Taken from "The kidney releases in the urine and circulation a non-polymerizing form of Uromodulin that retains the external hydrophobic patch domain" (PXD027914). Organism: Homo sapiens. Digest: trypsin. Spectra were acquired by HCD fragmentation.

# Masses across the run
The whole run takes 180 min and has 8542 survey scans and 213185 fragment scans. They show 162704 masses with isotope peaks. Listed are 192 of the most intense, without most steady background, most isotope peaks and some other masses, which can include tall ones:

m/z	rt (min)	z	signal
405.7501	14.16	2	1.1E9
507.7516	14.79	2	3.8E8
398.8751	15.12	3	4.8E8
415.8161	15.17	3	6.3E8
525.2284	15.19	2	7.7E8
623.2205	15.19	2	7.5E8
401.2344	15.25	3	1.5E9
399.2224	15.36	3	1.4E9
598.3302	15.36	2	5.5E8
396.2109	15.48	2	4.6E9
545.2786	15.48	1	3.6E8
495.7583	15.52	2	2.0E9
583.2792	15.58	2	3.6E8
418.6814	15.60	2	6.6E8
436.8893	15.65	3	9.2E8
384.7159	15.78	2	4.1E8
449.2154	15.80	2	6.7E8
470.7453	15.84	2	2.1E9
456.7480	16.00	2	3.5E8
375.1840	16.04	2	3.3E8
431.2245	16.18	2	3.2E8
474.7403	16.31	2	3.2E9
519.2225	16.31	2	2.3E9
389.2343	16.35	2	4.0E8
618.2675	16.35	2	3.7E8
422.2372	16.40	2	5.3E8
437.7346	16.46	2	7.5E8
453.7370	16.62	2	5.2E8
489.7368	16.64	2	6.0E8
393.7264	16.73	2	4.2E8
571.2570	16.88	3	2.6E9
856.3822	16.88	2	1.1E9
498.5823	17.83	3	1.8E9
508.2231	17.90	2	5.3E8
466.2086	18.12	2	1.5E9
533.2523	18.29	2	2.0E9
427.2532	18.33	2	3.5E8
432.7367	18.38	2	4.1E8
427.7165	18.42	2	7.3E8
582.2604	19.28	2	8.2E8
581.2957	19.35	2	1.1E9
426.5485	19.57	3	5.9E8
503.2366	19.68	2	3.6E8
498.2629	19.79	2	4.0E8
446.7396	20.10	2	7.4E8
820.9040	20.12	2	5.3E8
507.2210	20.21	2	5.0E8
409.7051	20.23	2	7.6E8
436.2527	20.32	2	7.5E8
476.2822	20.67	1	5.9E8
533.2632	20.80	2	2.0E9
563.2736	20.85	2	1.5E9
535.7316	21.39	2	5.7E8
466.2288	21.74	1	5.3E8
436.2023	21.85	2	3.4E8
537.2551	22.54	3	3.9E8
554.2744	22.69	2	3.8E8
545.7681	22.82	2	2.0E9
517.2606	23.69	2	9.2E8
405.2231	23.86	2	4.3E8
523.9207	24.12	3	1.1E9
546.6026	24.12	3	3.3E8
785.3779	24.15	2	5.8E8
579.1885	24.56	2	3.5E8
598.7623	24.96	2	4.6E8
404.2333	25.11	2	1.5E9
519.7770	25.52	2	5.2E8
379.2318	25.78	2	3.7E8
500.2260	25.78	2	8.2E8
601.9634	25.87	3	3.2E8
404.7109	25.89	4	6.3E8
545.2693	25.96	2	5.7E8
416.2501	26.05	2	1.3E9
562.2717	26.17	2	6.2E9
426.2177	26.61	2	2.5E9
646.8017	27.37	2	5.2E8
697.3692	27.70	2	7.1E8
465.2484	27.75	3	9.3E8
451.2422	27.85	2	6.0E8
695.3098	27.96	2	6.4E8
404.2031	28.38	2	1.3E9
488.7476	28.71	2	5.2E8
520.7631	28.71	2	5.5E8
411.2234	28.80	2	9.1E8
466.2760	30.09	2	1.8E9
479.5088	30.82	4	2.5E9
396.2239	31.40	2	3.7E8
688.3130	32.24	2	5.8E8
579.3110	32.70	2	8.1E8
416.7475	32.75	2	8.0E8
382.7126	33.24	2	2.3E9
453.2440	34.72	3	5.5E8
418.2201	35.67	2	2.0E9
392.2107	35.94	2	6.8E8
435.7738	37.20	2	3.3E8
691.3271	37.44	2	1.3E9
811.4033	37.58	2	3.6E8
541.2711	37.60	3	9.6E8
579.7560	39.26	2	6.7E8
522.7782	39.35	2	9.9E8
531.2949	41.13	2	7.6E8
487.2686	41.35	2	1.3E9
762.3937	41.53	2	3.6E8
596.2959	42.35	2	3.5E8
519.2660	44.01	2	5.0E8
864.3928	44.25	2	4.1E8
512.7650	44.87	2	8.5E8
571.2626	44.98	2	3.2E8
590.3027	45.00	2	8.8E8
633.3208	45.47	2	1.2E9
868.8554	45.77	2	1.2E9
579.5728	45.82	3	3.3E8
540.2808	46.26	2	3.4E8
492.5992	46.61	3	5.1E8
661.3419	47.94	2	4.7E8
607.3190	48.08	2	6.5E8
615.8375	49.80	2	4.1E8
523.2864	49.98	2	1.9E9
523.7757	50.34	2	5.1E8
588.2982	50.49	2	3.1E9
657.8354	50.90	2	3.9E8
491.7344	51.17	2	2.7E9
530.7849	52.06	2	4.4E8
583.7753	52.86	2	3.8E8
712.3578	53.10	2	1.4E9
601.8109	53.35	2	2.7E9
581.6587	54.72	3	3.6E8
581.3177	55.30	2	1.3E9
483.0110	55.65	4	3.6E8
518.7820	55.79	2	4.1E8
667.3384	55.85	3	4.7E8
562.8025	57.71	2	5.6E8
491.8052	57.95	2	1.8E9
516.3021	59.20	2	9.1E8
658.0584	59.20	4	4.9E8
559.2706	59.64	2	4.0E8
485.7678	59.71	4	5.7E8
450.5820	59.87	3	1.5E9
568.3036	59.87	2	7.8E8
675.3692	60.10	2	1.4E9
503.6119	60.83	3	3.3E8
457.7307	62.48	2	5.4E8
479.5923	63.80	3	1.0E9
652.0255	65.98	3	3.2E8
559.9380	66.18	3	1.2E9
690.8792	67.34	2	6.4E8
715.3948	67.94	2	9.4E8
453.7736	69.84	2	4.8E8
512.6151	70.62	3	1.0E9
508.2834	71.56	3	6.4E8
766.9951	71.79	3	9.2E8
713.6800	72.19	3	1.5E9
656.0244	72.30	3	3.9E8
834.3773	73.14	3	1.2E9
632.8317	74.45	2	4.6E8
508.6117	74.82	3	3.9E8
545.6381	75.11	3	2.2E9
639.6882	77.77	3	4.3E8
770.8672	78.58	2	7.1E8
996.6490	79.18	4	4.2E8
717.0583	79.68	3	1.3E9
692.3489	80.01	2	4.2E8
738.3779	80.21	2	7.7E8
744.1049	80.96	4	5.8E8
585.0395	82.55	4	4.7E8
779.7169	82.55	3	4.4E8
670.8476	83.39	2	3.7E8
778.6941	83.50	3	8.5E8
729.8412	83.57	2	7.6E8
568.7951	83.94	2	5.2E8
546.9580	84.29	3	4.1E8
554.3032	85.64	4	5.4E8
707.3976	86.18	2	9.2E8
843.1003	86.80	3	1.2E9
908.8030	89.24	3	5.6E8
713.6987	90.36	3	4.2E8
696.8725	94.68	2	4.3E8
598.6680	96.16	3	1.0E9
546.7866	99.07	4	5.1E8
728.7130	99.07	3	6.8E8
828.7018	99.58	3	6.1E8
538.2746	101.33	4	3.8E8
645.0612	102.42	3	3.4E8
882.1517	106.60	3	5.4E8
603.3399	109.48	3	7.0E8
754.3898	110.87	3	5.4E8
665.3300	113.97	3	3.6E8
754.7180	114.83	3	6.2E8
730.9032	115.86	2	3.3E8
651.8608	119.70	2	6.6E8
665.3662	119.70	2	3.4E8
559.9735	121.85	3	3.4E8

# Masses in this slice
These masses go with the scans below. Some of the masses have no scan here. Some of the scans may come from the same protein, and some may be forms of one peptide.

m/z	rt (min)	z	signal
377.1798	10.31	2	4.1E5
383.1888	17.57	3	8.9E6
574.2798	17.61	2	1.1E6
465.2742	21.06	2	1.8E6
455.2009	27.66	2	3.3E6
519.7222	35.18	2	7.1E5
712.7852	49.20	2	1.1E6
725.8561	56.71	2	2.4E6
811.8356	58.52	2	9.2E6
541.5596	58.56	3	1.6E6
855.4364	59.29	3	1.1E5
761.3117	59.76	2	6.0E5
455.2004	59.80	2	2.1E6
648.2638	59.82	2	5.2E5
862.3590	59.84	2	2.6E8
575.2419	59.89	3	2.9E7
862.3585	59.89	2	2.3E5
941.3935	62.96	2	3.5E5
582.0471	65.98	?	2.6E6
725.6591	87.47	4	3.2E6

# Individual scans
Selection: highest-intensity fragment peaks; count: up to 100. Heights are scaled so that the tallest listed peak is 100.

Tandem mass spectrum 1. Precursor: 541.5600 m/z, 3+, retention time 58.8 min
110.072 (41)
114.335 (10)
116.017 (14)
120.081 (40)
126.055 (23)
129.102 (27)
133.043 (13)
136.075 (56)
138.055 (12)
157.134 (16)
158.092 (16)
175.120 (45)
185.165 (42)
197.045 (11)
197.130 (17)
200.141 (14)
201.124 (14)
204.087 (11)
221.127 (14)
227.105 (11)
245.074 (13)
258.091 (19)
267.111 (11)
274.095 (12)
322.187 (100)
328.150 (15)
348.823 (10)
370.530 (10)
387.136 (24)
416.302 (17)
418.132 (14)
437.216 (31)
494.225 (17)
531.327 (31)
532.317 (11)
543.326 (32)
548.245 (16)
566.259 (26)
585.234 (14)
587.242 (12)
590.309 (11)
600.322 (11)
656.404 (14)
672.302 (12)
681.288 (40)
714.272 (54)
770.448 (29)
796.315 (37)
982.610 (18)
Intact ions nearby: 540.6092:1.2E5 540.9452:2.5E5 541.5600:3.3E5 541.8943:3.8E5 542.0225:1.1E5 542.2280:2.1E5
Assignments: 120.081 [imm. F] | 133.043 [imm. C(cam)] | 158.092 [y1-NH3] | 175.120 [y1] | 322.187 [y2] | 328.150 [b3] | 387.136 [internal EPC[Carbamidomethyl]] | 437.216 [y3] | 548.245 [y4-H2O] | 566.259 [y4] | 585.234 [b5] | 681.288 [y5] | 714.272 [b6] | 796.315 [y6]
Sequence: TPEPC[Carbamidomethyl]ELDDEDFR (prob. 99%)
From: Monocyte differentiation antigen CD14 (CD14, P08571)

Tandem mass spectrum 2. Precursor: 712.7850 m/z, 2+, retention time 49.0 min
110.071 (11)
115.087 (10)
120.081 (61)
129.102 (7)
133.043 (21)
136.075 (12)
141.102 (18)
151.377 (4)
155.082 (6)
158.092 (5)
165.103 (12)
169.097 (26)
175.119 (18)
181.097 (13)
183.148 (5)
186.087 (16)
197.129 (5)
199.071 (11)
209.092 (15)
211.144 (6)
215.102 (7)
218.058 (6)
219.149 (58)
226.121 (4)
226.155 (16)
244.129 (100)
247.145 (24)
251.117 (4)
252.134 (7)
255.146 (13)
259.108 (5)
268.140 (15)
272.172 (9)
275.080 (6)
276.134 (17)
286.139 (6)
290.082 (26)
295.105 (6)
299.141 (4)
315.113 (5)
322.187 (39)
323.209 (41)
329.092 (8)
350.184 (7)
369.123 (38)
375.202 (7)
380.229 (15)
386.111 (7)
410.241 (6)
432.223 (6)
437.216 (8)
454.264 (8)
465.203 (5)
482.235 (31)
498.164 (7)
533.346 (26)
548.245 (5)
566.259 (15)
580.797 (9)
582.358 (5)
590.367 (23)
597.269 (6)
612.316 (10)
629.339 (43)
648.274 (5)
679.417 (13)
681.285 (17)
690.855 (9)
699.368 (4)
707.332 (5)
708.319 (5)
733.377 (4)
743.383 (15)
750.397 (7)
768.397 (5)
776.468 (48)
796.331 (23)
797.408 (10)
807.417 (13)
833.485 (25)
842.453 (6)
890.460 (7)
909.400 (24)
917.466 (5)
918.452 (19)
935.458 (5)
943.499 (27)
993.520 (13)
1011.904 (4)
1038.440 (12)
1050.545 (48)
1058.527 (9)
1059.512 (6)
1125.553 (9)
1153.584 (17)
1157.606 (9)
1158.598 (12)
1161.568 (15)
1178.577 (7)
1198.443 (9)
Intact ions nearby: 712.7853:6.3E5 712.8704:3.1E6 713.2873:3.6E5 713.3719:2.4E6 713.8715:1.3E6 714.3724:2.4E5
Compared with scan 1, this peptide measures about 198.10 Da lighter. The peaks in common include scan 1's y1, y2, y3, y4 and y5.
Assignments: 120.081 [imm. F] | 133.043 [imm. C(cam)] | 158.092 [y1-NH3] | 175.119 [y1] | 209.092 [b2-H2O] | 322.187 [y2] | 369.123 [b3-H2O] | 437.216 [y3] | 498.164 [b4-H2O] | 548.245 [y4-H2O] | 566.259 [y4] | 681.285 [y5] | 909.400 [y7] | 1038.440 [y8]
Sequence: EPC[Carbamidomethyl]ELDDEDFR (prob. 99%)
From: Monocyte differentiation antigen CD14 (CD14, P08571)

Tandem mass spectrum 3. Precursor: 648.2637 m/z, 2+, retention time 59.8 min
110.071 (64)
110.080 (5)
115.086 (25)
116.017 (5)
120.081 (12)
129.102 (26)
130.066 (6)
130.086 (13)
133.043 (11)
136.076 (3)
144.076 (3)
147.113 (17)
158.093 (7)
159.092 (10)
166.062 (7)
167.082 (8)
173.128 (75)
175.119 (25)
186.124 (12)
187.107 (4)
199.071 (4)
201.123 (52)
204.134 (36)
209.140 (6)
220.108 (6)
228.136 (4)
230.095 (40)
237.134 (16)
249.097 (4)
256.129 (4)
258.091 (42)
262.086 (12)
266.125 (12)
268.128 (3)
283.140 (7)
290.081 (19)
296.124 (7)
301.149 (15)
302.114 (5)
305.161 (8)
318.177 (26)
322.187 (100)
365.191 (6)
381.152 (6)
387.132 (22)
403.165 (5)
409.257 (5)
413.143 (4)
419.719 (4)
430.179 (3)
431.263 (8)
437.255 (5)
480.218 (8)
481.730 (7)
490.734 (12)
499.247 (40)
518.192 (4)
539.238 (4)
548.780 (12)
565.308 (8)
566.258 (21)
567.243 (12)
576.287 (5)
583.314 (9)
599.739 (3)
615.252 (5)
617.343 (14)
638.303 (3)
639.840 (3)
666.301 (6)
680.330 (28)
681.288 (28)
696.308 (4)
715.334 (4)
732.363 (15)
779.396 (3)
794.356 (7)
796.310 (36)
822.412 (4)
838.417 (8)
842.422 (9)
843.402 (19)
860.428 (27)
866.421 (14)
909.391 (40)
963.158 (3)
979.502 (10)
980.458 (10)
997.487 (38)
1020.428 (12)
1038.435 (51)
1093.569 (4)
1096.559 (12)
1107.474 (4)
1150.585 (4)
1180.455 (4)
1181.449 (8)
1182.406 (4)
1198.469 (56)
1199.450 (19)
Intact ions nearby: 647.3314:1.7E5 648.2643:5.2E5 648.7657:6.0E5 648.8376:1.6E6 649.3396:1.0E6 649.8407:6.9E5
Compared with scan 2, this peptide measures about 129.04 Da lighter. Recurring here: scan 2's y1, y2, y4, y5, y7 and y8.
Assignments: 120.081 [imm. F] | 133.043 [imm. C(cam)] | 158.093 [y1-NH3] | 175.119 [y1] | 230.095 [a2] | 258.091 [b2] | 305.161 [y2-NH3] | 322.187 [y2] | 387.132 [b3] | 403.165 [internal C[Carbamidomethyl]EL] | 518.192 [internal C[Carbamidomethyl]ELD] | 566.258 [y4] | 599.739 [y9++] | 615.252 [b5] | 681.288 [y5] | 796.310 [y6] | 909.391 [y7] | 1020.428 [y8-H2O] | 1038.435 [y8] | 1180.455 [y9-H2O] | 1181.449 [y9-NH3] | 1198.469 [y9]
Sequence: PC[Carbamidomethyl]ELDDEDFR (prob. 99%)
From: Monocyte differentiation antigen CD14 (CD14, P08571)

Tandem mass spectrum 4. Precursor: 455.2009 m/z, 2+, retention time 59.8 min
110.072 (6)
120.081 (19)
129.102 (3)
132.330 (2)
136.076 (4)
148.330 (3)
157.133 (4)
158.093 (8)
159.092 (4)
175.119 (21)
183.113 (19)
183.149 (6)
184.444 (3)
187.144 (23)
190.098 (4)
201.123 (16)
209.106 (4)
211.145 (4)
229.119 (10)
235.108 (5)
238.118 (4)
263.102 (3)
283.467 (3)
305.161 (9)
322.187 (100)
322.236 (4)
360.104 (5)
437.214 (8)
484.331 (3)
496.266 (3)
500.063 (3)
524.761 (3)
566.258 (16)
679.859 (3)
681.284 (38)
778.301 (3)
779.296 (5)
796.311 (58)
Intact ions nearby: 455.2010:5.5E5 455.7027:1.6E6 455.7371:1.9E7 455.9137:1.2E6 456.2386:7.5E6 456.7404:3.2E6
Compared with scan 3, this peptide measures about 386.13 Da lighter. The two peak together, so the shorter may have broken off the longer in the ion source. The peaks in common include that scan's y1, y2, y4, y5 and y6.
Assignments: 120.081 [imm. F] | 158.093 [y1-NH3] | 175.119 [y1] | 201.123 [a2] | 229.119 [b2] | 235.108 [internal DF-CO] | 263.102 [internal DF] | 305.161 [y2-NH3] | 322.187 [y2] | 360.104 [internal DDE] | 437.214 [y3] | 566.258 [y4] | 681.284 [y5] | 778.301 [y6-H2O] | 796.311 [y6]
Sequence: LDDEDFR (prob. 99%)
From: Monocyte differentiation antigen CD14 (CD14, P08571)

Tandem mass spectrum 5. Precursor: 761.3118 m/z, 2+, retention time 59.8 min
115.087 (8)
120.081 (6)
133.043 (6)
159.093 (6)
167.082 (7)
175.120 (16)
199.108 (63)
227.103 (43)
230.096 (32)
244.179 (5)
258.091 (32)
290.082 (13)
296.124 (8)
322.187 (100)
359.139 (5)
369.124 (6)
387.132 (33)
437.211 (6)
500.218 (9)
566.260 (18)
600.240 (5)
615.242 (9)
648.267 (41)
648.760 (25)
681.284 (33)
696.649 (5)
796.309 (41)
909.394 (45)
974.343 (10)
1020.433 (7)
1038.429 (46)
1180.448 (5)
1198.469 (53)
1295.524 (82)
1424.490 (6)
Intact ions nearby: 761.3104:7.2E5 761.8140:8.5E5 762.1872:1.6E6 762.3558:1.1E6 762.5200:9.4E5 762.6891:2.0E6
Against scan 2, this peptide measures about 97.05 Da heavier. The peaks in common include that scan's y1, y2, y3, y4, y5, y7 and y8.
Assignments: 120.081 [imm. F] | 133.043 [imm. C(cam)] | 175.120 [y1] | 199.108 [a2] | 227.103 [b2] | 230.096 [internal PC[Carbamidomethyl]-CO] | 258.091 [internal PC[Carbamidomethyl]] | 290.082 [internal C[Carbamidomethyl]E] | 322.187 [y2] | 369.124 [internal EPC[Carbamidomethyl]-H2O] | 387.132 [internal EPC[Carbamidomethyl]] | 437.211 [y3] | 500.218 [internal PC[Carbamidomethyl]EL] | 566.260 [y4] | 615.242 [internal PC[Carbamidomethyl]ELD] | 648.267 [y10++] | 681.284 [y5] | 796.309 [y6] | 909.394 [y7] | 1020.433 [y8-H2O] | 1038.429 [y8] | 1180.448 [y9-H2O] | 1198.469 [y9] | 1295.524 [y10]
Sequence: PEPC[Carbamidomethyl]ELDDEDFR (prob. 99%)
From: Monocyte differentiation antigen CD14 (CD14, P08571)

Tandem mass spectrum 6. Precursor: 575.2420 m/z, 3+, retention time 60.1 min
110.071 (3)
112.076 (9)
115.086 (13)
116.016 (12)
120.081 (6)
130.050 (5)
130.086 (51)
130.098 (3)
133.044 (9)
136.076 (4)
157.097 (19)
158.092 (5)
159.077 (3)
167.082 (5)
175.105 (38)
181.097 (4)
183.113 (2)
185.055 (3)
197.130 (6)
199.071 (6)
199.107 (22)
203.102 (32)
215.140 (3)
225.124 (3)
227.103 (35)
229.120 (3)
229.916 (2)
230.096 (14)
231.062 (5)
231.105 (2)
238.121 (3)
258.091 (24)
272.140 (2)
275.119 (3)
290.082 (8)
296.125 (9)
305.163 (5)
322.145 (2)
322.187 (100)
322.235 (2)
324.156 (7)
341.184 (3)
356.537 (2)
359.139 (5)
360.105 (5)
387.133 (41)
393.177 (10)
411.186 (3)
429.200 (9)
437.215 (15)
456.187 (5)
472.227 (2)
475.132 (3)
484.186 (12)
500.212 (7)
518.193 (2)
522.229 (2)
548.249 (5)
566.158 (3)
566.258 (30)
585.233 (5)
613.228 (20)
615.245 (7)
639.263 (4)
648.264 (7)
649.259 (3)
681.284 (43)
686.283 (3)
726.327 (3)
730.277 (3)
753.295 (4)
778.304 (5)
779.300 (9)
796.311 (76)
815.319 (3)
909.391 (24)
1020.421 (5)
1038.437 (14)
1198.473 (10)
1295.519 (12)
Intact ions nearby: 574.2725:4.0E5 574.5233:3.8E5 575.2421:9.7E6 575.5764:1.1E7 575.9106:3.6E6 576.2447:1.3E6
Against scan 1, the neutral mass is about 101.05 Da heavier. Recurring here: scan 1's y2, y3, y4, y5 and y6. Moved by the same mass: scan 1's b3 to 429.200 (b4 here), b5 to 686.283 (b6 here), b6 to 815.319 (b7 here).
Assignments: 120.081 [imm. F] | 133.044 [imm. C(cam)] | 158.092 [y1-NH3] | 175.105 [a2] | 181.097 [internal TP-H2O] | 199.107 [internal TP] | 203.102 [b2] | 227.103 [internal PE] | 229.120 [internal LD] | 230.096 [internal PC[Carbamidomethyl]-CO] | 231.062 [internal DD] | 258.091 [internal PC[Carbamidomethyl]] | 275.119 [y4-NH3++] | 290.082 [internal C[Carbamidomethyl]E] | 305.163 [y2-NH3] | 322.187 [y2] | 324.156 [internal PEP] | 360.105 [internal DDE] | 387.133 [internal EPC[Carbamidomethyl]] | 411.186 [b4-H2O] | 429.200 [b4] | 437.215 [y3] | 475.132 [internal DDED] | 484.186 [internal PEPC[Carbamidomethyl]] | 518.193 [internal C[Carbamidomethyl]ELD] | 548.249 [y4-H2O] | 566.258 [y4] | 613.228 [internal PEPC[Carbamidomethyl]E] | 615.245 [internal PC[Carbamidomethyl]ELD] | 639.263 [y10-H2O++] | 648.264 [y10++] | 681.284 [y5] | 686.283 [b6] | 778.304 [y6-H2O] | 796.311 [y6] | 815.319 [b7] | 909.391 [y7] | 1020.421 [y8-H2O] | 1038.437 [y8] | 1198.473 [y9] | 1295.519 [y10]
Sequence: TTPEPC[Carbamidomethyl]ELDDEDFR (prob. 99%)
From: Monocyte differentiation antigen CD14 (CD14, P08571)

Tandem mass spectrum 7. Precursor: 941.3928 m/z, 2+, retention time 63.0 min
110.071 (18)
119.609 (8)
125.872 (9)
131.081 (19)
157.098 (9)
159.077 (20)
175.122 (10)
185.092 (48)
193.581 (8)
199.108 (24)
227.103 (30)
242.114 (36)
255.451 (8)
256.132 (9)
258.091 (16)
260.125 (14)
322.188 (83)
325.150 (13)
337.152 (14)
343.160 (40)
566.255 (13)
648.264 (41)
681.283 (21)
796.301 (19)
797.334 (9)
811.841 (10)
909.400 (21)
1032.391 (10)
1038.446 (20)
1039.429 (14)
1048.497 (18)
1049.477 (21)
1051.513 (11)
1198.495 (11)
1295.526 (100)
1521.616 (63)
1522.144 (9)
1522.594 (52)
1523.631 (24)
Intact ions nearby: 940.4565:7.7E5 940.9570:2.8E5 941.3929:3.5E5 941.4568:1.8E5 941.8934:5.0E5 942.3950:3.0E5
Compared with scan 6, this peptide measures about 158.07 Da heavier. The peaks in common include scan 6's y2, y4, y5, y6, y7, y8, y10 and y10++.
Assignments: 131.081 [a2] | 159.077 [b2] | 175.122 [y1] | 199.108 [internal TP] | 227.103 [internal PE] | 242.114 [b3-H2O] | 258.091 [internal PC[Carbamidomethyl]] | 260.125 [b3] | 322.188 [y2] | 343.160 [b4-H2O] | 566.255 [y4] | 648.264 [y10++] | 681.283 [y5] | 796.301 [y6] | 811.841 [y13++] | 909.400 [y7] | 1038.446 [y8] | 1295.526 [y10] | 1521.616 [y12]
Sequence: SATTPEPC[Carbamidomethyl]ELDDEDFR (prob. 99%)
From: Monocyte differentiation antigen CD14 (CD14, P08571)

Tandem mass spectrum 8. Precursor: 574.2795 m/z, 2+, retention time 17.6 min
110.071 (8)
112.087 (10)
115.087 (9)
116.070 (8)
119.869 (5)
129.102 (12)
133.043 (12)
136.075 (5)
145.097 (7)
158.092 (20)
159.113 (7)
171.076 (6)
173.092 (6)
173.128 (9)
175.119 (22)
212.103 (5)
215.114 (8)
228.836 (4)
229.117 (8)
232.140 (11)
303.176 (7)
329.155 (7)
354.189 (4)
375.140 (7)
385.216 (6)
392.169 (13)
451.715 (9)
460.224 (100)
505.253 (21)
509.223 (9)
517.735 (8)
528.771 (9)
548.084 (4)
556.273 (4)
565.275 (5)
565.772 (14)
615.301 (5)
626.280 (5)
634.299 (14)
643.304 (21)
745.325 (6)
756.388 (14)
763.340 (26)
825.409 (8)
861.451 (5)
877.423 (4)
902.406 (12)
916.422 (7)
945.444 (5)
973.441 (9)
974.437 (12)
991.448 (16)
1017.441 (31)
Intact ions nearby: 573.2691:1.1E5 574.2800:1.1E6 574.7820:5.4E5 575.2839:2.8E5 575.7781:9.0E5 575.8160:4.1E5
Assignments: 112.087 [imm. R-NH3] | 133.043 [imm. C(cam)] | 158.092 [y1-NH3] | 175.119 [y1] | 215.114 [y2-NH3] | 229.117 [b2] | 232.140 [y2] | 375.140 [y3-NH3] | 385.216 [b3] | 392.169 [y3] | 451.715 [y7-NH3++] | 460.224 [y7++] | 505.253 [y4] | 509.223 [y8-NH3++] | 517.735 [y8++] | 565.275 [precursor-H2O++] | 565.772 [precursor-NH3++] | 626.280 [b5-NH3] | 634.299 [y5] | 643.304 [b5] | 745.325 [y6-H2O] | 756.388 [b6] | 763.340 [y6] | 902.406 [y7-NH3] | 916.422 [b7] | 945.444 [a8] | 973.441 [b8] | 1017.441 [y8-NH3]
Sequence: IDREELC[Carbamidomethyl]GR (prob. 99%)
From: Protocadherin alpha-6 (PCDHA6, Q9UN73) (or a close relative)

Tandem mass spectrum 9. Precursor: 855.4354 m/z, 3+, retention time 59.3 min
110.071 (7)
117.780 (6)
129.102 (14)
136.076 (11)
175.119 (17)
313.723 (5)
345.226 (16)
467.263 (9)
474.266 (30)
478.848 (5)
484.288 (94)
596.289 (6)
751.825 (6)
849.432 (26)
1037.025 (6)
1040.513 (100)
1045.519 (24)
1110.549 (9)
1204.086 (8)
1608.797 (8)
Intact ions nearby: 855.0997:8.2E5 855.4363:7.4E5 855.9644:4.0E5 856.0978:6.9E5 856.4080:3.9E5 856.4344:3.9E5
Assignments: 110.071 [imm. H] | 175.119 [y1] | 345.226 [y3] | 474.266 [y4] | 849.432 [y16++] | 1037.025 [b19-NH3++] | 1045.519 [b19++]
Sequence: M[Oxidation]QLQHLVEGEHVTSDGLKAEVAR with an M+1 precursor (prob. 60%)
From: Unconventional myosin-Vc (MYO5C, Q9NQX4), if the peptide is right

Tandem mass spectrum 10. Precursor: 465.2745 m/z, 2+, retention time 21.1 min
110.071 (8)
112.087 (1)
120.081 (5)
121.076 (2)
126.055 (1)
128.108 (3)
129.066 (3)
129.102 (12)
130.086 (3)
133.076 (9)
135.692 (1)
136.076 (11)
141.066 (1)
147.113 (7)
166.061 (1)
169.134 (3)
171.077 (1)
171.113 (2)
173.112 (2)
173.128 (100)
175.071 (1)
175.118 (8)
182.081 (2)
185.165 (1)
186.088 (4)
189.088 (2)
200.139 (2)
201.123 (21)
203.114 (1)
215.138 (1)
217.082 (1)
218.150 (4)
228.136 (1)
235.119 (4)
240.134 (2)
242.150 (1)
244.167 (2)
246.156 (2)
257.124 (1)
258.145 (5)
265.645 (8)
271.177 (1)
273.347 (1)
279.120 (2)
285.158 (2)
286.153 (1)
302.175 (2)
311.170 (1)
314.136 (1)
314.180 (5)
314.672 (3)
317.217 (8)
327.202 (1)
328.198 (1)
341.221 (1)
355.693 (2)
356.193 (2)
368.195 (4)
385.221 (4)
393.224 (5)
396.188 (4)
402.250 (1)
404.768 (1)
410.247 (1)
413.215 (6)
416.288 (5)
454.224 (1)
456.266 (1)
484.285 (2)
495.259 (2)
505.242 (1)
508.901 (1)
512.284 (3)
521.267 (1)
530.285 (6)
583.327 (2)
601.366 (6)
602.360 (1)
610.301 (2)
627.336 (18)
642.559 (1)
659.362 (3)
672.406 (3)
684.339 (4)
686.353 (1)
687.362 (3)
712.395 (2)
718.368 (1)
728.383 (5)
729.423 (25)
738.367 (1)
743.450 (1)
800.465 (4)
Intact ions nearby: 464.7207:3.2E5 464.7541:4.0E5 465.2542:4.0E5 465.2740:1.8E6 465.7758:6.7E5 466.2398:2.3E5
Assignments: 129.066 [internal GA] | 129.102 [y1-H2O] | 130.086 [y1-NH3] | 147.113 [y1] | 171.113 [internal LG] | 173.128 [a2] | 186.088 [internal GQ] | 200.139 [y2-H2O] | 201.123 [b2] | 218.150 [y2] | 228.136 [internal QV] | 240.134 [b3-H2O] | 242.150 [internal LGA] | 257.124 [internal AGQ] | 258.145 [b3] | 285.158 [internal GQV] | 311.170 [b4-H2O] | 317.217 [y3] | 327.202 [internal QVV] | 328.198 [y7-NH3++] | 356.193 [internal AGQV] | 368.195 [b5-H2O] | 416.288 [y4] | 456.266 [precursor-H2O++] | 601.366 [y6] | 672.406 [y7] | 712.395 [b8] | 729.423 [y8]
Sequence: SLGAGQVVAK (prob. 99%)
From: Protocadherin alpha-6 (PCDHA6, Q9UN73)

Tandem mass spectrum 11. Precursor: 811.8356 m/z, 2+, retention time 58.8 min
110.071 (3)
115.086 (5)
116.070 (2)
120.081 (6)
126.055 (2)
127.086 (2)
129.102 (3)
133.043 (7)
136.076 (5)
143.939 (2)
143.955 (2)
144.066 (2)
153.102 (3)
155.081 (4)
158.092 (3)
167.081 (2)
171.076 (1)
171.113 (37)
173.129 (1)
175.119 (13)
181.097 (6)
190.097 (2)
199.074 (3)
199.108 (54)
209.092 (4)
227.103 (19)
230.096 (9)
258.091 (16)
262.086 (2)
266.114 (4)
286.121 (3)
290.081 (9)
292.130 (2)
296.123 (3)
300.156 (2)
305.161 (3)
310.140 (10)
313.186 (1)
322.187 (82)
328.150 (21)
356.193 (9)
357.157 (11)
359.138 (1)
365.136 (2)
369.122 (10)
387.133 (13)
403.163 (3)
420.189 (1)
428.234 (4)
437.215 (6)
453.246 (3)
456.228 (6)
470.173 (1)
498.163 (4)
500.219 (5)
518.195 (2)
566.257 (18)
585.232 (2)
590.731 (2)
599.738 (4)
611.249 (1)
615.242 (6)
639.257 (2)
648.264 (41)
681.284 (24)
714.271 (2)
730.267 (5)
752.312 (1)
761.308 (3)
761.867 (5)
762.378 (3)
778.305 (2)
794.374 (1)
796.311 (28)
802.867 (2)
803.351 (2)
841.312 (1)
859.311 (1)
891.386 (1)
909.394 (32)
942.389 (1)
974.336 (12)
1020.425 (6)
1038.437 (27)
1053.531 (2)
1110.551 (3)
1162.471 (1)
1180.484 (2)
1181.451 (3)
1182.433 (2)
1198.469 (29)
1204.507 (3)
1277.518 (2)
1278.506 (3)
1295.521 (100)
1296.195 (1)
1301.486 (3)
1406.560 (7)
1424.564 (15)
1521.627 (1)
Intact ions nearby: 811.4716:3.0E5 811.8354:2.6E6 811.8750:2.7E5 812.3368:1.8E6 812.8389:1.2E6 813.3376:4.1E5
Same neutral mass as scan 1, at another charge and at about the same time. Recurring here: scan 1's b5, b6, y1, y2, y3, y4, y5 and y6.
Assignments: 120.081 [imm. F] | 133.043 [imm. C(cam)] | 158.092 [y1-NH3] | 171.113 [a2] | 175.119 [y1] | 181.097 [b2-H2O] | 199.108 [b2] | 209.092 [internal PE-H2O] | 227.103 [internal PE] | 230.096 [internal PC[Carbamidomethyl]-CO] | 258.091 [internal PC[Carbamidomethyl]] | 262.086 [internal C[Carbamidomethyl]E-CO] | 290.081 [internal C[Carbamidomethyl]E] | 300.156 [a3] | 305.161 [y2-NH3] | 310.140 [b3-H2O] | 322.187 [y2] | 328.150 [b3] | 369.122 [internal EPC[Carbamidomethyl]-H2O] | 387.133 [internal EPC[Carbamidomethyl]] | 403.163 [internal C[Carbamidomethyl]EL] | 420.189 [y3-NH3] | 437.215 [y3] | 500.219 [internal PC[Carbamidomethyl]EL] | 518.195 [internal C[Carbamidomethyl]ELD] | 566.257 [y4] | 585.232 [b5] | 590.731 [y9-H2O++] | 599.738 [y9++] | 615.242 [internal PC[Carbamidomethyl]ELD] | 639.257 [y10-H2O++] | 648.264 [y10++] | 681.284 [y5] | 714.271 [b6] | 730.267 [internal PC[Carbamidomethyl]ELDD] | 752.312 [y12-H2O++] | 761.308 [y12++] | 778.305 [y6-H2O] | 796.311 [y6] | 891.386 [y7-H2O] | 909.394 [y7] | 942.389 [b8] | 1020.425 [y8-H2O] | 1038.437 [y8] | 1181.451 [y9-NH3] | 1198.469 [y9] | 1277.518 [y10-H2O] | 1295.521 [y10] | 1301.486 [b11] | 1406.560 [y11-H2O] | 1424.564 [y11] | 1521.627 [y12]
Sequence: TPEPC[Carbamidomethyl]ELDDEDFR (prob. 99%)
From: Monocyte differentiation antigen CD14 (CD14, P08571)

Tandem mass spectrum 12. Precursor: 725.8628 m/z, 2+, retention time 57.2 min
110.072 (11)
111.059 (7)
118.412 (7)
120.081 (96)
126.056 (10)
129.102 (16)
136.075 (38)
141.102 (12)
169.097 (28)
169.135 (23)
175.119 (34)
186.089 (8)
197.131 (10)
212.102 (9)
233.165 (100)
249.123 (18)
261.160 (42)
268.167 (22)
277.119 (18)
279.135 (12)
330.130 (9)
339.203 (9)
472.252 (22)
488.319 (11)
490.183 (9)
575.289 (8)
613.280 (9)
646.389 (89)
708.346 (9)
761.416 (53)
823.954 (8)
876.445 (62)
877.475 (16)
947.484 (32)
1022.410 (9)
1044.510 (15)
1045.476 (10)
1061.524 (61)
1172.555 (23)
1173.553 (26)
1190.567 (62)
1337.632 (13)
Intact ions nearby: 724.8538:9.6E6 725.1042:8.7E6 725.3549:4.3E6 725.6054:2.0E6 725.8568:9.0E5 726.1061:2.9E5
Assignments: 120.081 [imm. F] | 175.119 [y1] | 186.089 [internal NA] | 233.165 [a2] | 249.123 [internal FE-CO] | 261.160 [b2] | 277.119 [internal FE] | 488.319 [y4] | 575.289 [b5] | 646.389 [y6] | 761.416 [y7] | 876.445 [y8] | 947.484 [y9] | 1044.510 [y10-NH3] | 1061.524 [y10] | 1172.555 [y11-H2O] | 1173.553 [y11-NH3] | 1190.567 [y11] | 1337.632 [y12]
Sequence: IFENADN[Deamidated]GTTVIR (prob. 99%)
From: Protocadherin alpha-6 (PCDHA6, Q9UN73)

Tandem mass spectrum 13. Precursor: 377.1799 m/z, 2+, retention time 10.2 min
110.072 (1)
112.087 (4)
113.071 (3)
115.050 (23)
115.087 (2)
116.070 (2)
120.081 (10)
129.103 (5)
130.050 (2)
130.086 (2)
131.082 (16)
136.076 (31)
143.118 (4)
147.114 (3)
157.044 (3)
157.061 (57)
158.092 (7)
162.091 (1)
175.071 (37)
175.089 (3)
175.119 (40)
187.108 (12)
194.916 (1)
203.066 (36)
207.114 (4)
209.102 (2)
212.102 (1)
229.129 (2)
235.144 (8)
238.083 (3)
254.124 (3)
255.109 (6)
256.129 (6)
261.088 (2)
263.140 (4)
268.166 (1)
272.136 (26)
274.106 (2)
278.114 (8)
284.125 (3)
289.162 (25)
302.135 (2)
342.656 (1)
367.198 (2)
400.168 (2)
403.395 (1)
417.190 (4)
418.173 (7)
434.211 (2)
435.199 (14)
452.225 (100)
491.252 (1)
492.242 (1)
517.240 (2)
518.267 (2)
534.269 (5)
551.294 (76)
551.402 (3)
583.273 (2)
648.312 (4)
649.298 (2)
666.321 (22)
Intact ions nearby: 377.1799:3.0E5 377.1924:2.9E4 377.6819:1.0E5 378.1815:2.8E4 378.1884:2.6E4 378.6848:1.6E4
Assignments: 112.087 [imm. R-NH3] | 136.076 [imm. Y] | 158.092 [y1-NH3] | 175.071 [a2] | 175.119 [y1] | 203.066 [b2] | 278.114 [internal GYG] | 284.125 [b3-H2O] | 302.135 [b3] | 435.199 [y4-NH3] | 452.225 [y4] | 534.269 [y5-NH3] | 551.294 [y5] | 648.312 [y6-H2O] | 649.298 [y6-NH3] | 666.321 [y6]
Sequence: SDVGYGR (prob. 75%) / SDVYGGR (prob. 5%)
From: Armadillo repeat-containing protein 3 (ARMC3, Q5W041), if the peptide is right

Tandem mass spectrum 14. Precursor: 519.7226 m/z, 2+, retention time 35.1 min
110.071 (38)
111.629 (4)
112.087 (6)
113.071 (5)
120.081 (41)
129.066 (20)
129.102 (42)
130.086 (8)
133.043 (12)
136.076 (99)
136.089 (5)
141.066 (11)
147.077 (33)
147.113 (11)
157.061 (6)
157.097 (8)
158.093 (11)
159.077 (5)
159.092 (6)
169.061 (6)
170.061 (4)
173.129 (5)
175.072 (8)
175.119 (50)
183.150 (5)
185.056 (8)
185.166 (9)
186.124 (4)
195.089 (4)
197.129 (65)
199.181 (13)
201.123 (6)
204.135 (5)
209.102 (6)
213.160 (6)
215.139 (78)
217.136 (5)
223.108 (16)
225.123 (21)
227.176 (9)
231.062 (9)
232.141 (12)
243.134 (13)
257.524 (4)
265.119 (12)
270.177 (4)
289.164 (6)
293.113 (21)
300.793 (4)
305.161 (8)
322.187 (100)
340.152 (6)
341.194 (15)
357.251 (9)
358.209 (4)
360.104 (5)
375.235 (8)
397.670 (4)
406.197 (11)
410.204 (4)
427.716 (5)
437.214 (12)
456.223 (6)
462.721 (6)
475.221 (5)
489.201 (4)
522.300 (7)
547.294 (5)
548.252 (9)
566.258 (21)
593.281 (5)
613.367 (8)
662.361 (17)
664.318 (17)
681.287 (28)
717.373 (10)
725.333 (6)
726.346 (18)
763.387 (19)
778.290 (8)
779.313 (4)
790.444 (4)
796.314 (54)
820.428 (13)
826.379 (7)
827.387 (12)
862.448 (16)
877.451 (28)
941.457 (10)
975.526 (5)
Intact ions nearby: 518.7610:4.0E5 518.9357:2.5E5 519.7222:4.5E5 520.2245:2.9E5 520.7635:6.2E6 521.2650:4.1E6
Compared with scan 4, the neutral mass is about 129.04 Da heavier. Shared peaks include that scan's y1, y2, y3, y4, y5 and y6.
Assignments: 112.087 [imm. R-NH3] | 120.081 [imm. F] | 158.093 [y1-NH3] | 175.119 [y1] | 215.139 [a2] | 225.123 [b2-H2O] | 243.134 [b2] | 305.161 [y2-NH3] | 322.187 [y2] | 340.152 [b3-H2O] | 360.104 [internal DDE] | 437.214 [y3] | 548.252 [y4-H2O] | 566.258 [y4] | 681.287 [y5] | 796.314 [y6]
Sequence: ELDDEDFR (prob. 99%)
From: Monocyte differentiation antigen CD14 (CD14, P08571)

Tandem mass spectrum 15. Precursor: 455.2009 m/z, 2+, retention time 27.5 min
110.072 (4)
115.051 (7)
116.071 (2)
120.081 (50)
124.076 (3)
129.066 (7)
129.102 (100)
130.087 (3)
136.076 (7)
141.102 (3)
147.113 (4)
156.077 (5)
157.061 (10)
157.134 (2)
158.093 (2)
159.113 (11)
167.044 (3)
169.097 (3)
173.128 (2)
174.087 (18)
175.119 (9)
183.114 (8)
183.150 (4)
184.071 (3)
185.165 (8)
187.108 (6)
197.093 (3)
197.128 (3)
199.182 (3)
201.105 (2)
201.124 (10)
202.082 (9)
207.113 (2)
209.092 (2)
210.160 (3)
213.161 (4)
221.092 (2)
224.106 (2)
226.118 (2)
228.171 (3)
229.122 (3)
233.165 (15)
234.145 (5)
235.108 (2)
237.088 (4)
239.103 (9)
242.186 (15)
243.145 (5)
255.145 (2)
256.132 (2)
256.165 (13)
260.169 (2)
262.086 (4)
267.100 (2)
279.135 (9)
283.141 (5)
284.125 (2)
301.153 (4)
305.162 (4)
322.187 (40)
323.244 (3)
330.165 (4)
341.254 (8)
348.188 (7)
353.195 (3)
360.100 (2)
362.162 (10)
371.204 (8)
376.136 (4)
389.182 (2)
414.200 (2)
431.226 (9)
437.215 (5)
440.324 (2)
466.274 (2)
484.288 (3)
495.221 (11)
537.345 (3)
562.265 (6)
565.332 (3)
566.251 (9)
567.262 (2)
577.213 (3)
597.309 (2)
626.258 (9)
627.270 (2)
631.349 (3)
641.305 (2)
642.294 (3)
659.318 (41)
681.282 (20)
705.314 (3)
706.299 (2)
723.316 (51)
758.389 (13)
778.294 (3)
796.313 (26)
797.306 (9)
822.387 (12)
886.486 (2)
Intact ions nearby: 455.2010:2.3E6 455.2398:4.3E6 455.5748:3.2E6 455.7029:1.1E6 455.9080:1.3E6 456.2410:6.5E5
The same precursor as scan 4, but 32 min earlier. The peaks in common include scan 4's b2, y1, y2, y3, y4, y5 and y6.
Assignments: 120.081 [imm. F] | 158.093 [y1-NH3] | 175.119 [y1] | 201.124 [a2] | 229.122 [b2] | 305.162 [y2-NH3] | 322.187 [y2] | 437.215 [y3] | 566.251 [y4] | 681.282 [y5] | 778.294 [y6-H2O] | 796.313 [y6]
Sequence: LDDEDFR (prob. 99%)
From: Monocyte differentiation antigen CD14 (CD14, P08571)

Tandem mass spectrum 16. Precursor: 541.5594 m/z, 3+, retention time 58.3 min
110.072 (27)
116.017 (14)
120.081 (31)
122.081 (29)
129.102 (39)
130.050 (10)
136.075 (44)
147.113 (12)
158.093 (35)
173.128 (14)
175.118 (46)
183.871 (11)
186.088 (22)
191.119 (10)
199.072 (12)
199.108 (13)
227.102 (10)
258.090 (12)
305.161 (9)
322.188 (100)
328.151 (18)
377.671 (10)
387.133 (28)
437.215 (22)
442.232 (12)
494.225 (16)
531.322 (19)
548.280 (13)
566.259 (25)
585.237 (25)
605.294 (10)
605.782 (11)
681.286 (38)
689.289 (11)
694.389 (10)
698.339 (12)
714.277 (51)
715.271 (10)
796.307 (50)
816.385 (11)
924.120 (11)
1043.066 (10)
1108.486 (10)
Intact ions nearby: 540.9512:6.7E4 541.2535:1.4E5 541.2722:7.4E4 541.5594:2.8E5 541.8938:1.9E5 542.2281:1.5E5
The same neutral mass as scan 11, in a different charge state. Shared peaks include scan 11's b5, b6, y1, y2, y3, y4, y5 and y6.
Assignments: 120.081 [imm. F] | 158.093 [y1-NH3] | 175.118 [y1] | 199.108 [b2] | 227.102 [internal PE] | 258.090 [internal PC[Carbamidomethyl]] | 305.161 [y2-NH3] | 322.188 [y2] | 328.151 [b3] | 387.133 [internal EPC[Carbamidomethyl]] | 437.215 [y3] | 566.259 [y4] | 585.237 [b5] | 681.286 [y5] | 714.277 [b6] | 796.307 [y6]
Sequence: TPEPC[Carbamidomethyl]ELDDEDFR (prob. 99%)
From: Monocyte differentiation antigen CD14 (CD14, P08571)

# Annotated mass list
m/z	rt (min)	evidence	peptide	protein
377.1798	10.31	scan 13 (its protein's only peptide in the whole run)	SDVGYGR (uncertain)	ARMC3, if the peptide is right (rests on one peptide)
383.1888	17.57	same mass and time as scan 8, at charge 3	IDREELC[Carbamidomethyl]GR	PCDHA6 (or a close relative)
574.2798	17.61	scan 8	IDREELC[Carbamidomethyl]GR	PCDHA6 (or a close relative)
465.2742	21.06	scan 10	SLGAGQVVAK	PCDHA6
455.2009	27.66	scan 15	LDDEDFR	CD14
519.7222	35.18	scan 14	ELDDEDFR	CD14
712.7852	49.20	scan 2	EPC[Carbamidomethyl]ELDDEDFR	CD14
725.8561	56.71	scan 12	IFENADN[Deamidated]GTTVIR	PCDHA6
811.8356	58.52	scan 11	TPEPC[Carbamidomethyl]ELDDEDFR	CD14
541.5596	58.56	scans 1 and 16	TPEPC[Carbamidomethyl]ELDDEDFR	CD14
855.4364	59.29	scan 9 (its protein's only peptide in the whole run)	M[Oxidation]QLQHLVEGEHVTSDGLKAEVAR with an M+1 precursor (uncertain)	MYO5C, if the peptide is right (rests on one peptide)
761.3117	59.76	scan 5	PEPC[Carbamidomethyl]ELDDEDFR	CD14
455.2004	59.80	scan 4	LDDEDFR	CD14
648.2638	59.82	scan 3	PC[Carbamidomethyl]ELDDEDFR	CD14
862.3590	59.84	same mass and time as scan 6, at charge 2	TTPEPC[Carbamidomethyl]ELDDEDFR	CD14
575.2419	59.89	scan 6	TTPEPC[Carbamidomethyl]ELDDEDFR	CD14
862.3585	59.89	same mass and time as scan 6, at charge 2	TTPEPC[Carbamidomethyl]ELDDEDFR	CD14
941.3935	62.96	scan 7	SATTPEPC[Carbamidomethyl]ELDDEDFR	CD14
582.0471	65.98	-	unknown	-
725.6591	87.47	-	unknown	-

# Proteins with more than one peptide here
- Scans 1, 2, 3, 4, 5, 6, 7, 11, 14, 15 and 16: 8 peptides of Monocyte differentiation antigen CD14 (CD14, P08571). These scans cover residues 18-33 of its 375 residues.
- Scans 8, 10 and 12: 3 peptides of Protocadherin alpha-6 (PCDHA6, Q9UN73). These scans cover residues 90-98, 251-263 and 584-593 of its 950 residues. 1 of the peptides could also come from a close relative.